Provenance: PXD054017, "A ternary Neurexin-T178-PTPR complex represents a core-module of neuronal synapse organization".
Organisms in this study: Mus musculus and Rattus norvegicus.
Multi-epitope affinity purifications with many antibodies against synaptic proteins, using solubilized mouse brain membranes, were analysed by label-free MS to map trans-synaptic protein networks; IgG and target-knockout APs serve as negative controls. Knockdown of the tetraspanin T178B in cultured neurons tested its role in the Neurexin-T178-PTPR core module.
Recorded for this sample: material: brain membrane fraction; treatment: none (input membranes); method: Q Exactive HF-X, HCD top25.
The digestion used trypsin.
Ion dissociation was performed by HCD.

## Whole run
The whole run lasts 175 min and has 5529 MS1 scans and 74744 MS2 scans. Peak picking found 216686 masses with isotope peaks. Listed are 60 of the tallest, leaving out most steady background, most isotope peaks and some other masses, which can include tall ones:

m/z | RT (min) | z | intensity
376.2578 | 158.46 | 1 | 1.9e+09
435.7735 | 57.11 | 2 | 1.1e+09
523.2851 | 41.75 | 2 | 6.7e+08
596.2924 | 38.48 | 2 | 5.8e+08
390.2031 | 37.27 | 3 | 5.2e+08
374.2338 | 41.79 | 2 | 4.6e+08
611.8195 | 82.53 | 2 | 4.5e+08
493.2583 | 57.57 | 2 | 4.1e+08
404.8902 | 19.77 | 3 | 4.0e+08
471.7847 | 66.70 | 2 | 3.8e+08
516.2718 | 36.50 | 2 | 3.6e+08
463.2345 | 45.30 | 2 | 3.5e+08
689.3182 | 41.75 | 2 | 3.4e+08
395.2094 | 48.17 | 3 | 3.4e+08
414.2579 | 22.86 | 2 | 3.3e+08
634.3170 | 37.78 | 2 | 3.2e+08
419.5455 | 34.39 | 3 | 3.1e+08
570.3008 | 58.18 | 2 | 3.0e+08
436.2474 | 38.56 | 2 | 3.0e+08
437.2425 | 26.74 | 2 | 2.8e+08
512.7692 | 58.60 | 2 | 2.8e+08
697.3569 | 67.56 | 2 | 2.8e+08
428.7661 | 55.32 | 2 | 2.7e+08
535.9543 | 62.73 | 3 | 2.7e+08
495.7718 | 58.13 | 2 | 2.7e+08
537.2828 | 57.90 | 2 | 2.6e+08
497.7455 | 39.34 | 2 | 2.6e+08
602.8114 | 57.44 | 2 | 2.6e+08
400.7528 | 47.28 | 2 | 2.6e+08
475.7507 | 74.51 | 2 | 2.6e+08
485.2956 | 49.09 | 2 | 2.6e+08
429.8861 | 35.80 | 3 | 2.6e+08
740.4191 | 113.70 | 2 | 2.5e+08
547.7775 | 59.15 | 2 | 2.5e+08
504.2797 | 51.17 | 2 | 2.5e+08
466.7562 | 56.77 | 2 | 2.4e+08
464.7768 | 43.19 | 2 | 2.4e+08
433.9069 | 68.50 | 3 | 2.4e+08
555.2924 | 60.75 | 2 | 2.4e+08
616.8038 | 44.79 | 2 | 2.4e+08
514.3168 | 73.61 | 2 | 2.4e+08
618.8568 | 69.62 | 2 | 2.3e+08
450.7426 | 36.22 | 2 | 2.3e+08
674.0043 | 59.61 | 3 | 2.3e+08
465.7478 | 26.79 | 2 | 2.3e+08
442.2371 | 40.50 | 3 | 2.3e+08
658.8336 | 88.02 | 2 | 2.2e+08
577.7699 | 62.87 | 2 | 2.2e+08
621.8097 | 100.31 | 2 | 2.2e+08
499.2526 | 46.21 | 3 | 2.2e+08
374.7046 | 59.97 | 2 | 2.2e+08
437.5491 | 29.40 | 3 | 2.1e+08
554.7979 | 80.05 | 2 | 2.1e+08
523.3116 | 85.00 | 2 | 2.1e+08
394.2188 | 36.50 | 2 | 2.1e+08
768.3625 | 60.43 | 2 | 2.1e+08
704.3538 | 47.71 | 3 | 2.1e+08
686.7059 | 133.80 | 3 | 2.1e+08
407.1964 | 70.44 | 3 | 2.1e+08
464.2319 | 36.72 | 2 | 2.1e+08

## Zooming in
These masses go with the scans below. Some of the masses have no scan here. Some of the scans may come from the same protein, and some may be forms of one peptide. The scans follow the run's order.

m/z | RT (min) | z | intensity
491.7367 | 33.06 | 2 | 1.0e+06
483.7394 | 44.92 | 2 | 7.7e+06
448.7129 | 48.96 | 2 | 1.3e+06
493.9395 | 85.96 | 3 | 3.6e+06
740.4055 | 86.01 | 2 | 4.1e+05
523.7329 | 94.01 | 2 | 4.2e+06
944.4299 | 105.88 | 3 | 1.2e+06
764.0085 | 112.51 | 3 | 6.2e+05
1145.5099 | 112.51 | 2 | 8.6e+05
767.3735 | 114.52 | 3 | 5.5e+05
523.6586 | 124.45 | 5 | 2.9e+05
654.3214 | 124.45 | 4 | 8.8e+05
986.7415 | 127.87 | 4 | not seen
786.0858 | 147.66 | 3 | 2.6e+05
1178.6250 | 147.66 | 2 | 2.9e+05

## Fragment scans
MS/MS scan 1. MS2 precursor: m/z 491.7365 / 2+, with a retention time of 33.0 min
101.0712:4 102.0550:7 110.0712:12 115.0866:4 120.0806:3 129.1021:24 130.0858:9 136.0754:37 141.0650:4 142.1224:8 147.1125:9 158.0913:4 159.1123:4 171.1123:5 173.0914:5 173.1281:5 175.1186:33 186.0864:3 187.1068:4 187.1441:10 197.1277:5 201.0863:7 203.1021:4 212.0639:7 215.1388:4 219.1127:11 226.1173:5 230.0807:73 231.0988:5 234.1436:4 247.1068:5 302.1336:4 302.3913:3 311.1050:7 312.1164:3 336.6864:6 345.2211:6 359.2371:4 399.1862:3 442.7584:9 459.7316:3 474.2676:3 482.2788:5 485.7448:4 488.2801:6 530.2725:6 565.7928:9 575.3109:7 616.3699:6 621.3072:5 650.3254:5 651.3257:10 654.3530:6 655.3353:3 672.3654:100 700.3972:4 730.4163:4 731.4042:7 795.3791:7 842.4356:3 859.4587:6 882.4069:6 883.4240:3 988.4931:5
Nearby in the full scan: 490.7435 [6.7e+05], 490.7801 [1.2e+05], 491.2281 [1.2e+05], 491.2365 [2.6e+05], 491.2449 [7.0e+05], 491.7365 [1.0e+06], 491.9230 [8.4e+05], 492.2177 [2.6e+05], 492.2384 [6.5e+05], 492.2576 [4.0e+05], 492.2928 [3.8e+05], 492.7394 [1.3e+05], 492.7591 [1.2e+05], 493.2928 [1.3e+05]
Plausible peptides:
- YM[Oxidation]PTEAVR (confidence 99%)
Labelled peaks:
102.0550,imm. E
136.0754,imm. Y
158.0913,y1-NH3
175.1186,y1
247.1068,b2-CH4SO
302.1336,int TEA
311.1050,b2
336.6864,y6++
345.2211,y3
399.1862,int PTEA
459.7316,precursor-CH4SO++
474.2676,y4
575.3109,y5
654.3530,y6-H2O
655.3353,y6-NH3
672.3654,y6

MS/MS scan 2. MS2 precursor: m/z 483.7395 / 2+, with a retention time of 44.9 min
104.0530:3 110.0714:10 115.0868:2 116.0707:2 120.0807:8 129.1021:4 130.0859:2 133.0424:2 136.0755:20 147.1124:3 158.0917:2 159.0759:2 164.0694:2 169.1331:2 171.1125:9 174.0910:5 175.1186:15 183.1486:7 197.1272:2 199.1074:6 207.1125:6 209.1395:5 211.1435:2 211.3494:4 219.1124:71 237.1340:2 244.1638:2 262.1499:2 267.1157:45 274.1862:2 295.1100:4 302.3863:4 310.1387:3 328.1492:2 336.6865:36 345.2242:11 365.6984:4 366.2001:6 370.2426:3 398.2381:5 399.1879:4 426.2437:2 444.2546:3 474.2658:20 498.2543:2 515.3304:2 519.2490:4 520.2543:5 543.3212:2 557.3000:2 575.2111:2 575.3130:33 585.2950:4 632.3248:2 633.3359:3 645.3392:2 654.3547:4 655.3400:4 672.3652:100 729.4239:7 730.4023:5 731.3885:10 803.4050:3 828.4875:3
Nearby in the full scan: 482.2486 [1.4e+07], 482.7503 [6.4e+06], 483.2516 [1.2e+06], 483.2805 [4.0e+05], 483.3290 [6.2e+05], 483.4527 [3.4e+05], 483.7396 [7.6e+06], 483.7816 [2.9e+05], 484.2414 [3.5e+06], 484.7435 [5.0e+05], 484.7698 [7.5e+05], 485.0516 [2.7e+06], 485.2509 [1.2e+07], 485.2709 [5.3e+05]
Relative to scan 1, the neutral mass is about 15.99 Da lighter. Shared peaks include scan 1's y1, y3, y4, y5, y6 and y6++. Moved by the same mass: scan 1's b2 to 295.1100.
Plausible peptides:
- YMPTEAVR (confidence 99%)
Labelled peaks:
104.0530,imm. M
136.0755,imm. Y
158.0917,y1-NH3
171.1125,int AV
175.1186,y1
199.1074,int PT
267.1157,a2
274.1862,y2
295.1100,b2
310.1387,int PTE-H2O
328.1492,int PTE
336.6865,y6++
345.2242,y3
399.1879,int PTEA
474.2658,y4
498.2543,int PTEAV
557.3000,y5-H2O
575.3130,y5
654.3547,y6-H2O
655.3400,y6-NH3
672.3652,y6
803.4050,y7

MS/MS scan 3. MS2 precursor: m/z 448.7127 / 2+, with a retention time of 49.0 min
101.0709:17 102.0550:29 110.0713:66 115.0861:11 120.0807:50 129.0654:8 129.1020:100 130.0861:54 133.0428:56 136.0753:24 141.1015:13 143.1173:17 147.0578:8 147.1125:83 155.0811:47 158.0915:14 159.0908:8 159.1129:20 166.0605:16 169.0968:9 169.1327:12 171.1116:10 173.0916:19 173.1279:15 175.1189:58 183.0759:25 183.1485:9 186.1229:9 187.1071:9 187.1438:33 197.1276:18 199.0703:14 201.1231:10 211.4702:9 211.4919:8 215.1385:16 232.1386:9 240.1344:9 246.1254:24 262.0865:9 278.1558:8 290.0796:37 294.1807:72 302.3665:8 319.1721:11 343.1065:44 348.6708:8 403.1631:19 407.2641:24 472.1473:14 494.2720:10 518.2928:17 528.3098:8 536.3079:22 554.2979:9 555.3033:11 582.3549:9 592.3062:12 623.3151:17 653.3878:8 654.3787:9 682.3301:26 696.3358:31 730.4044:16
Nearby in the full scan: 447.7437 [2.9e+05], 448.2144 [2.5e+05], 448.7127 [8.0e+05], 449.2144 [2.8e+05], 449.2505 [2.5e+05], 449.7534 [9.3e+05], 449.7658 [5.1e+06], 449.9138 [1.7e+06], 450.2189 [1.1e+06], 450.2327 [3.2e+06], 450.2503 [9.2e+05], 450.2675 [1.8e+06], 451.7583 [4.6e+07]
Plausible peptides:
- EAC[Carbamidomethyl]EIFK (confidence 99%)
Labelled peaks:
102.0550,a1
120.0807,imm. F
129.1020,y1-H2O
130.0861,y1-NH3
133.0428,imm. C(cam)
147.1125,y1
173.0916,a2
183.0759,b2-H2O
294.1807,y2
343.1065,b3-H2O
348.6708,y5++
403.1631,int C[Carbamidomethyl]EI
407.2641,y3
472.1473,b4-H2O
518.2928,y4-H2O
536.3079,y4
696.3358,y5

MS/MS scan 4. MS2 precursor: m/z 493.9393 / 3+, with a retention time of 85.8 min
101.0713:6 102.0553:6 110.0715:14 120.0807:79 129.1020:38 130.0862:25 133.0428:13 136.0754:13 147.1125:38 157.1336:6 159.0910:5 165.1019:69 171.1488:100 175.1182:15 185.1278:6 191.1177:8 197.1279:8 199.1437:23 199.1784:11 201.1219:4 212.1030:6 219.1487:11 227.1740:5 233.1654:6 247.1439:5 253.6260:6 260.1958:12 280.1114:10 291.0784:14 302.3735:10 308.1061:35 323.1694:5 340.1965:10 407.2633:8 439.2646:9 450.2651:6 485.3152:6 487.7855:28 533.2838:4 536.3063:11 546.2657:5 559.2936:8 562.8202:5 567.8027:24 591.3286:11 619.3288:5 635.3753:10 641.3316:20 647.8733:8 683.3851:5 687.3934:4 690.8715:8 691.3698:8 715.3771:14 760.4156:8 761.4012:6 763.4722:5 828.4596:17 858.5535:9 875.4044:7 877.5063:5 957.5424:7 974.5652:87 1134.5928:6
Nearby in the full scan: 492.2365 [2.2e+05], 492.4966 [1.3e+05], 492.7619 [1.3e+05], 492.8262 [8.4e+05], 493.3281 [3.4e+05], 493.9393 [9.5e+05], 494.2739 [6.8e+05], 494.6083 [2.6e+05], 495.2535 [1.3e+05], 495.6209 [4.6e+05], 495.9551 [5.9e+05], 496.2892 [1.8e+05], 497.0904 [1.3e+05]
Plausible peptides:
- VVFC[Carbamidomethyl]PNKVEFIK (confidence 99%)
Labelled peaks:
102.0553,imm. E
120.0807,imm. F
129.1020,y1-H2O
130.0862,y1-NH3
133.0428,imm. C(cam)
147.1125,y1
171.1488,a2
199.1437,b2
212.1030,int PN
219.1487,int VF-CO
247.1439,int VF
260.1958,y2
280.1114,int FC[Carbamidomethyl]-CO
308.1061,int FC[Carbamidomethyl]
340.1965,int PNK
407.2633,y3
439.2646,y7++
487.7855,y8++
536.3063,y4
559.2936,y9-NH3++
567.8027,y9++
635.3753,y5
641.3316,y10++
690.8715,y11++
691.3698,y11++ M+1
715.3771,int PNKVEF
763.4722,y6
877.5063,y7
957.5424,y8-NH3
974.5652,y8
1134.5928,y9

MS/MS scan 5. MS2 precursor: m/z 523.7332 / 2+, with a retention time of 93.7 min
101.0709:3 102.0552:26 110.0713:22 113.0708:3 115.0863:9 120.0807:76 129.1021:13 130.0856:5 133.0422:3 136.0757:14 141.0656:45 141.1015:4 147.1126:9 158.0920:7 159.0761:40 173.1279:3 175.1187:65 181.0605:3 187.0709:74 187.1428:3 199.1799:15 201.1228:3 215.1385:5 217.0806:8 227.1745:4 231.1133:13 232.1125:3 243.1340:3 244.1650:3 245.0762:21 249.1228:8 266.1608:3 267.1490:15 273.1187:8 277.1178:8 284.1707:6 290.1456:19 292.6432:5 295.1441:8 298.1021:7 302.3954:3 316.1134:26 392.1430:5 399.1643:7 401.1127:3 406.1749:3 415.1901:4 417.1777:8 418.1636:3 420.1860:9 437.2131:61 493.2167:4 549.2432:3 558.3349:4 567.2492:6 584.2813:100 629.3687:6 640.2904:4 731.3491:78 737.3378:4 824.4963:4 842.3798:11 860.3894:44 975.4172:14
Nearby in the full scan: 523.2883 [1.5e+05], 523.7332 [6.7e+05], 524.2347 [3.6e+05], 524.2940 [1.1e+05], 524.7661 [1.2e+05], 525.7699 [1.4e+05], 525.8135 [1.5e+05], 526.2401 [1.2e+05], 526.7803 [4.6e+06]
Plausible peptides:
- ADEFFFDR (confidence 99%)
Labelled peaks:
102.0552,imm. E
120.0807,imm. F
158.0920,y1-NH3
159.0761,a2
175.1187,y1
187.0709,b2
217.0806,int DE-CO
245.0762,int DE
249.1228,int EF-CO
267.1490,int FF-CO
273.1187,y2-NH3
277.1178,int EF
290.1456,y2
292.6432,y4++
295.1441,int FF
298.1021,b3-H2O
316.1134,b3
392.1430,int DEF
420.1860,y3-NH3
437.2131,y3
567.2492,y4-NH3
584.2813,y4
731.3491,y5
842.3798,y6-H2O
860.3894,y6
975.4172,y7

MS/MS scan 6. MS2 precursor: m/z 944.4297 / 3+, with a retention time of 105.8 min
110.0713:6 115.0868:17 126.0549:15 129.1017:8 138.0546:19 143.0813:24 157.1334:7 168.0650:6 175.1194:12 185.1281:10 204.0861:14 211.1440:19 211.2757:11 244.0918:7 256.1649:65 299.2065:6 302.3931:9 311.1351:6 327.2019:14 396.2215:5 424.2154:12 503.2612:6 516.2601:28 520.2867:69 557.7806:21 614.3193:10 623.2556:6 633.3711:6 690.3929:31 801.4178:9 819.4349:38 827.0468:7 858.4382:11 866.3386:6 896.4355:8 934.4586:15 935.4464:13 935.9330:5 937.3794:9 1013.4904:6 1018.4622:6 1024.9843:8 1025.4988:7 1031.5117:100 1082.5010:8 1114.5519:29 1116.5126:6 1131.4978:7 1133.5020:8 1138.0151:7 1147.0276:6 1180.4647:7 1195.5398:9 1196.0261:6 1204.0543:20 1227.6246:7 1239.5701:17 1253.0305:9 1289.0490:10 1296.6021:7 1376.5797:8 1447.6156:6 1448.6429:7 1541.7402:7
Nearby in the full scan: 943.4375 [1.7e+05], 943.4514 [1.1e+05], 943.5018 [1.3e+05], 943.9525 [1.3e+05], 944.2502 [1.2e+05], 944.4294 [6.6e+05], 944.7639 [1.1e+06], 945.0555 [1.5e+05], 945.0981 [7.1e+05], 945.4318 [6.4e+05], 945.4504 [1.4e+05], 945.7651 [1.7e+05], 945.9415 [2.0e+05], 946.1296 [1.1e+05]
Plausible peptides:
- AALANEDC[Carbamidomethyl]PHIDQALT[Phospho]PDEGLPFTR (confidence 99%)
Labelled peaks:
110.0713,imm. H
115.0868,a2
143.0813,b2
157.1334,int AL-CO
175.1194,y1
185.1281,int AL
211.1440,int LP
244.0918,int NE
256.1649,b3
299.2065,a4
327.2019,b4
424.2154,b5-NH3
503.2612,y4-NH3
516.2601,y9++
520.2867,y4
557.7806,y10-H3PO4++
614.3193,y11-H3PO4++
633.3711,y5
690.3929,y6
801.4178,y7-H2O
819.4349,y7
934.4586,y8
935.4464,y8 M+1
1031.5117,y9
1082.5010,y19-H3PO4++
1114.5519,y10-H3PO4
1131.4978,y19++
1147.0276,y20-H3PO4++
1196.0261,y20++
1204.0543,y21-H3PO4++
1227.6246,y11-H3PO4
1239.5701,y22-H3PO4++
1253.0305,y21++

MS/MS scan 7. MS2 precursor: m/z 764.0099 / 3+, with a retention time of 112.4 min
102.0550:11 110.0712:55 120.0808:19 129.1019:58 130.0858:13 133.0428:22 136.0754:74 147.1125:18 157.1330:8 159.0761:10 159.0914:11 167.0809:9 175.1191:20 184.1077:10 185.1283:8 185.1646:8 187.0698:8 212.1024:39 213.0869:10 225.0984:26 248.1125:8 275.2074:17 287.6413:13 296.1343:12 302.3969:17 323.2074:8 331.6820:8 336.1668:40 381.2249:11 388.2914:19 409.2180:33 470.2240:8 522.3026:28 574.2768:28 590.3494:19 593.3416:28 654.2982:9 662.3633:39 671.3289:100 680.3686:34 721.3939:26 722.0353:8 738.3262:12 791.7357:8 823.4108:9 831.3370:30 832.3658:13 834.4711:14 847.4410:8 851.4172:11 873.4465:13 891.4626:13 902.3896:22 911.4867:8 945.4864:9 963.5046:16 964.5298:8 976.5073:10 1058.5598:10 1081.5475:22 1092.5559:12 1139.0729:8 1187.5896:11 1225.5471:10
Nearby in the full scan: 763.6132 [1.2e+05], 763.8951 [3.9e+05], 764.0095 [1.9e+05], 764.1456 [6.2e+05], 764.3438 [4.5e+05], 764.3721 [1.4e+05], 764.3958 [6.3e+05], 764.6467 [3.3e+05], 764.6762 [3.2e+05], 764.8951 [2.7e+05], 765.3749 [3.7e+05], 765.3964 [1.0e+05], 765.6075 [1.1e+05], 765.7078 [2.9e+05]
Plausible peptides:
- YGPC[Carbamidomethyl]FLLSTGEYAC[Carbamidomethyl]PPGGGMR (confidence 90%)
Labelled peaks:
102.0550,imm. E
120.0808,imm. F
133.0428,imm. C(cam)
136.0754,imm. Y
175.1191,y1
212.1024,int PGG
287.6413,y6++
336.1668,y7++
574.2768,y6
654.2982,y7-NH3
671.3289,y7
738.3262,b6
823.4108,a7
851.4172,b7
902.3896,y9
1225.5471,b11

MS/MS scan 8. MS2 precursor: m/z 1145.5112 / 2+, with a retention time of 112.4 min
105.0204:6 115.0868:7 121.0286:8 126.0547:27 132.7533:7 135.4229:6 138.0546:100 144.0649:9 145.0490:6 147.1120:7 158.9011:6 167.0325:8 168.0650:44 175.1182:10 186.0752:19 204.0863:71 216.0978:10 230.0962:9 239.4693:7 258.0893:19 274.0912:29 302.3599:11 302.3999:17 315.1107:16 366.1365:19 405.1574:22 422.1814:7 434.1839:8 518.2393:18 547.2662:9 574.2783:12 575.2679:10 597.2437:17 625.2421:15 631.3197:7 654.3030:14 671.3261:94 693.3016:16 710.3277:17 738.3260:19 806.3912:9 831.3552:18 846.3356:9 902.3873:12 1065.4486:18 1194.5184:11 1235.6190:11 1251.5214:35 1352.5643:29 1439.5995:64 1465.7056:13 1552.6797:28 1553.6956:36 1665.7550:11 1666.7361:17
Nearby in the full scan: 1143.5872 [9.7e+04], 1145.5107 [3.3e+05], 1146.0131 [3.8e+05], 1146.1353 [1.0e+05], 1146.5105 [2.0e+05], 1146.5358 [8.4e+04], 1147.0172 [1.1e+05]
The same neutral mass as scan 7, in a different charge state and at about the same time. Shared peaks include that scan's b6, y1, y6, y7 and y9.
Plausible peptides:
- YGPC[Carbamidomethyl]FLLSTGEYAC[Carbamidomethyl]PPGGGMR (confidence 99%)
Labelled peaks:
175.1182,y1
315.1107,int GPC[Carbamidomethyl]
405.1574,int PC[Carbamidomethyl]F
518.2393,int PC[Carbamidomethyl]FL
574.2783,y6
597.2437,a5
625.2421,b5
631.3197,int PC[Carbamidomethyl]FLL
654.3030,y7-NH3
671.3261,y7
710.3277,a6
738.3260,b6
831.3552,y8
902.3873,y9
1065.4486,y10
1251.5214,y12
1352.5643,y13
1439.5995,y14
1552.6797,y15
1553.6956,y15 M+1
1665.7550,y16
1666.7361,y16 M+1

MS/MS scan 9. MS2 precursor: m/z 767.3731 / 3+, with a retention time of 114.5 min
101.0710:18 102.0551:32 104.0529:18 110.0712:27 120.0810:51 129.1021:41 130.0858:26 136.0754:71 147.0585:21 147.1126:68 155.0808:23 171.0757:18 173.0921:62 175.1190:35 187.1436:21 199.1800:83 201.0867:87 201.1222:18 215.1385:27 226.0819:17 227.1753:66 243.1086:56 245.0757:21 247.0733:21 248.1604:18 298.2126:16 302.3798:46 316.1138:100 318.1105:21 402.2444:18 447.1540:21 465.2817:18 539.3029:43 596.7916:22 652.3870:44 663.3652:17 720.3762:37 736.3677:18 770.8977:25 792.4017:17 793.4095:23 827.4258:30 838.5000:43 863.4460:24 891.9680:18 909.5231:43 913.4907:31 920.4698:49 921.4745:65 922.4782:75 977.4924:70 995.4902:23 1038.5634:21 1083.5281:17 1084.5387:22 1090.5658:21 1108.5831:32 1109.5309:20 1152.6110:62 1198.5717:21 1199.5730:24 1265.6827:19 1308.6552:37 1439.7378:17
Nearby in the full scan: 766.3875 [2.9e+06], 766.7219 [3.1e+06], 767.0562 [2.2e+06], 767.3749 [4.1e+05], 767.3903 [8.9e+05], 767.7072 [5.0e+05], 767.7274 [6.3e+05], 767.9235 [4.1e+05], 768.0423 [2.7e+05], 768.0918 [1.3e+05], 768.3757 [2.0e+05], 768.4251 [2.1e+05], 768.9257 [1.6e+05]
Plausible peptides:
- AEDMAELTC[Propionamide]LNEASVLHNLR (confidence 90%)
Labelled peaks:
102.0551,imm. E
104.0529,imm. M
110.0712,imm. H
173.0921,a2
175.1190,y1
201.0867,b2
316.1138,b3
318.1105,int DMA
402.2444,y3
447.1540,b4
539.3029,y4
652.3870,y5
720.3762,y12++
770.8977,y13++
891.9680,y15++
909.5231,y8
1038.5634,y9
1152.6110,y10
1265.6827,y11
1439.7378,y12

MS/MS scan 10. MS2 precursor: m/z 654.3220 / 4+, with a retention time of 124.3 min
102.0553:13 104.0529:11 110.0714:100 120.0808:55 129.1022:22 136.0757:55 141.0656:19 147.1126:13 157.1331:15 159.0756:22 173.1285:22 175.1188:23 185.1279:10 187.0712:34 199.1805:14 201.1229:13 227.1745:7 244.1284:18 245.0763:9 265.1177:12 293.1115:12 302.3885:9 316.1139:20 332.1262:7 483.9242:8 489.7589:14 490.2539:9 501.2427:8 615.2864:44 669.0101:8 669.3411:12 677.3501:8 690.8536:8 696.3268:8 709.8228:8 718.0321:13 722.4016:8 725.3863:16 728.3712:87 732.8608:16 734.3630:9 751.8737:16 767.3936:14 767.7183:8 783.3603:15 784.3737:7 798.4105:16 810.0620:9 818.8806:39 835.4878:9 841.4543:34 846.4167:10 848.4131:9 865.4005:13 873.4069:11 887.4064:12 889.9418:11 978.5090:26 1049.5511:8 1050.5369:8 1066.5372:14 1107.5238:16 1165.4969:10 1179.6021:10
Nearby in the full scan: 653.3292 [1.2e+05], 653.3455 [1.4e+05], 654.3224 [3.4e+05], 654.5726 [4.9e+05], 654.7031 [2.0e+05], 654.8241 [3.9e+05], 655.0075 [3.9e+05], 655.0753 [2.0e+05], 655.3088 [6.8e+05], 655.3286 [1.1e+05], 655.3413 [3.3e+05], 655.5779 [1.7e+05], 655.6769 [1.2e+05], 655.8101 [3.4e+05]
Relative to scan 5, the neutral mass is about 1567.81 Da heavier. The peaks in common include scan 5's b2, b3 and y1.
Plausible peptides:
- ADEFFFDRHPGVFAHILNYYR (confidence 99%)
Labelled peaks:
102.0553,imm. E
110.0714,imm. H
120.0808,imm. F
136.0757,imm. Y
159.0756,a2
175.1188,y1
187.0712,b2
199.1805,int IL-CO
227.1745,int IL
245.0763,int DE
316.1139,b3
483.9242,y12+++
489.7589,y7++
490.2539,y7++ M+1
501.2427,y3
615.2864,y4
669.0101,y16+++
669.3411,y16+++ M+1
709.8228,b12++
718.0321,y17+++
725.3863,y12++
728.3712,y5
783.3603,b13++
810.0620,y19+++
818.8806,b14++
841.4543,y6
848.4131,y20+++
887.4064,b15++
978.5090,y7
1049.5511,y8
1050.5369,y8 M+1
1165.4969,b9
1179.6021,y9-NH3
Likely interfering peptide: MAELMMIWER (2+), giving b3 332.1262, y5 734.3630, y6 865.4005, y8 1107.5238

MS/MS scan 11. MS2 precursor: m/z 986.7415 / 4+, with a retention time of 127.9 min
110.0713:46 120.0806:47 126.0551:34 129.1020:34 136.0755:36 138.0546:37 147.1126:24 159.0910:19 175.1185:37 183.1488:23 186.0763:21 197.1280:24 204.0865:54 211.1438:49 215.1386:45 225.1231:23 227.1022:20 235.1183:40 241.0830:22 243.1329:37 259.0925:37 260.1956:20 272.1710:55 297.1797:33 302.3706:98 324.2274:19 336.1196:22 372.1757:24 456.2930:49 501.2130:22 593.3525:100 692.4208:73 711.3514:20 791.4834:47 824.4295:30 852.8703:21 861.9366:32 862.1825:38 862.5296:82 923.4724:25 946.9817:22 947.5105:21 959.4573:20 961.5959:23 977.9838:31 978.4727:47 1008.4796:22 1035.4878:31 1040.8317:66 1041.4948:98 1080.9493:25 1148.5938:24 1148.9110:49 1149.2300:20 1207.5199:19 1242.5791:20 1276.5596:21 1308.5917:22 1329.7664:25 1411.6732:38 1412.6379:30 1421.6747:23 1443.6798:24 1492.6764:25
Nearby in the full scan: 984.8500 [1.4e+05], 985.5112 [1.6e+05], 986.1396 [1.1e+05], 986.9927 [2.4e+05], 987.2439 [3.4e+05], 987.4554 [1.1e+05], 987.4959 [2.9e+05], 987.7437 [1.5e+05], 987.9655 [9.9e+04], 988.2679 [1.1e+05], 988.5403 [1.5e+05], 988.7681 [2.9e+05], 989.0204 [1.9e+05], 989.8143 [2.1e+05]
Plausible peptides:
- ELEEPLIPHEFYEQC[Carbamidomethyl]IAHYESPEAAVAVVHALPR (confidence 99%)
Labelled peaks:
110.0713,imm. H
120.0806,imm. F
136.0755,imm. Y
175.1185,y1
183.1488,int PL-CO
211.1438,int PL
215.1386,a2
225.1231,b2-H2O
227.1022,int EP
235.1183,int PH
241.0830,int EE-H2O
243.1329,b2
259.0925,int EE
272.1710,y2
297.1797,y5++
324.2274,int PLI
372.1757,b3
456.2930,y4
501.2130,b4
593.3525,y5
692.4208,y6
711.3514,b6
791.4834,y7
824.4295,b7
862.5296,y8
923.4724,y17++
961.5959,y9
1008.4796,y26+++
1040.8317,y27+++
1041.4948,b17-NH3++
1148.5938,y30+++
1148.9110,y30+++ M+1
1149.2300,y30+++ M+2
1329.7664,y13
1412.6379,b23-NH3++
1443.6798,y25++

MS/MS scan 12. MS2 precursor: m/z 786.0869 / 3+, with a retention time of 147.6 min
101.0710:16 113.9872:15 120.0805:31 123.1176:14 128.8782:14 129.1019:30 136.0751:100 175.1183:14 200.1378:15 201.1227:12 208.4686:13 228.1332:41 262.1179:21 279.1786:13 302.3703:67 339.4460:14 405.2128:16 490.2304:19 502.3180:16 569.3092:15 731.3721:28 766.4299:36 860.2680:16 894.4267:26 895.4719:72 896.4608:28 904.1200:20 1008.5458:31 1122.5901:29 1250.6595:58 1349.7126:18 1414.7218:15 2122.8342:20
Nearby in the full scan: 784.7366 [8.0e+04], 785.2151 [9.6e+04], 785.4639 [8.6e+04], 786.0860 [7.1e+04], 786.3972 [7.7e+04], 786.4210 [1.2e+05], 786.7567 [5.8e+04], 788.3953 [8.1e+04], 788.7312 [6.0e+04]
Plausible peptides:
- INFDIAGYIVGANIETYLLEK (confidence 99%)
Labelled peaks:
120.0805,imm. F
129.1019,y1-H2O
136.0751,imm. Y
200.1378,a2
228.1332,b2
262.1179,int NF
405.2128,int IAGY
490.2304,b4
502.3180,y4
731.3721,b7
766.4299,y6
894.4267,b8
895.4719,y7
896.4608,y7 M+1
1008.5458,y8
1122.5901,y9
1250.6595,y11
1349.7126,y12

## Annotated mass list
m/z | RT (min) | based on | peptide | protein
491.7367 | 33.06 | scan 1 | YM[Oxidation]PTEAVR | Kcnc1
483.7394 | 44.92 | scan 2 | YMPTEAVR | Kcnc1
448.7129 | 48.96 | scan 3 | EAC[Carbamidomethyl]EIFK | Arhgap39
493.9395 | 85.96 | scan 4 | VVFC[Carbamidomethyl]PNKVEFIK | Kcnc1
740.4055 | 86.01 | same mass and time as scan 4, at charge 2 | VVFC[Carbamidomethyl]PNKVEFIK | Kcnc1
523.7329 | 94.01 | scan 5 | ADEFFFDR | Kcnc1
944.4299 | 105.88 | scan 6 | AALANEDC[Carbamidomethyl]PHIDQALT[Phospho]PDEGLPFTR | Kcnc1
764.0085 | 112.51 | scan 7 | YGPC[Carbamidomethyl]FLLSTGEYAC[Carbamidomethyl]PPGGGMR | Kcnc1
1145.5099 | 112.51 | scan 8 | YGPC[Carbamidomethyl]FLLSTGEYAC[Carbamidomethyl]PPGGGMR | Kcnc1
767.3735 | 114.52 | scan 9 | AEDMAELTC[Propionamide]LNEASVLHNLR | Myh14
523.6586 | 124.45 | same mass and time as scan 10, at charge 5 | ADEFFFDRHPGVFAHILNYYR | Kcnc1
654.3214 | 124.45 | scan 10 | ADEFFFDRHPGVFAHILNYYR | Kcnc1
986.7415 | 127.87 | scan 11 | ELEEPLIPHEFYEQC[Carbamidomethyl]IAHYESPEAAVAVVHALPR | Arhgap39
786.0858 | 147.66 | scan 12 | INFDIAGYIVGANIETYLLEK | Myh14
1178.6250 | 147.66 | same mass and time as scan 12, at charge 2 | INFDIAGYIVGANIETYLLEK | Myh14

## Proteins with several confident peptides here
- Scans 1, 2, 4, 5, 6, 7, 8 and 10: 6 peptides of Voltage-gated potassium channel KCNC1 (Kcnc1, P25122, Rattus norvegicus). These scans cover residues 52-72, 264-275, 512-536, 543-563 and 576-583 of its 585 residues.
- Scans 3 and 11: 2 peptides of Rho GTPase-activating protein 39 (Arhgap39, P59281). These scans cover residues 735-741 and 996-1029 of its 1107 residues.
- Scans 9 and 12: 2 peptides of Myosin-14 (Myh14, Q6URW6). These scans cover residues 103-122 and 272-292 of its 2000 residues.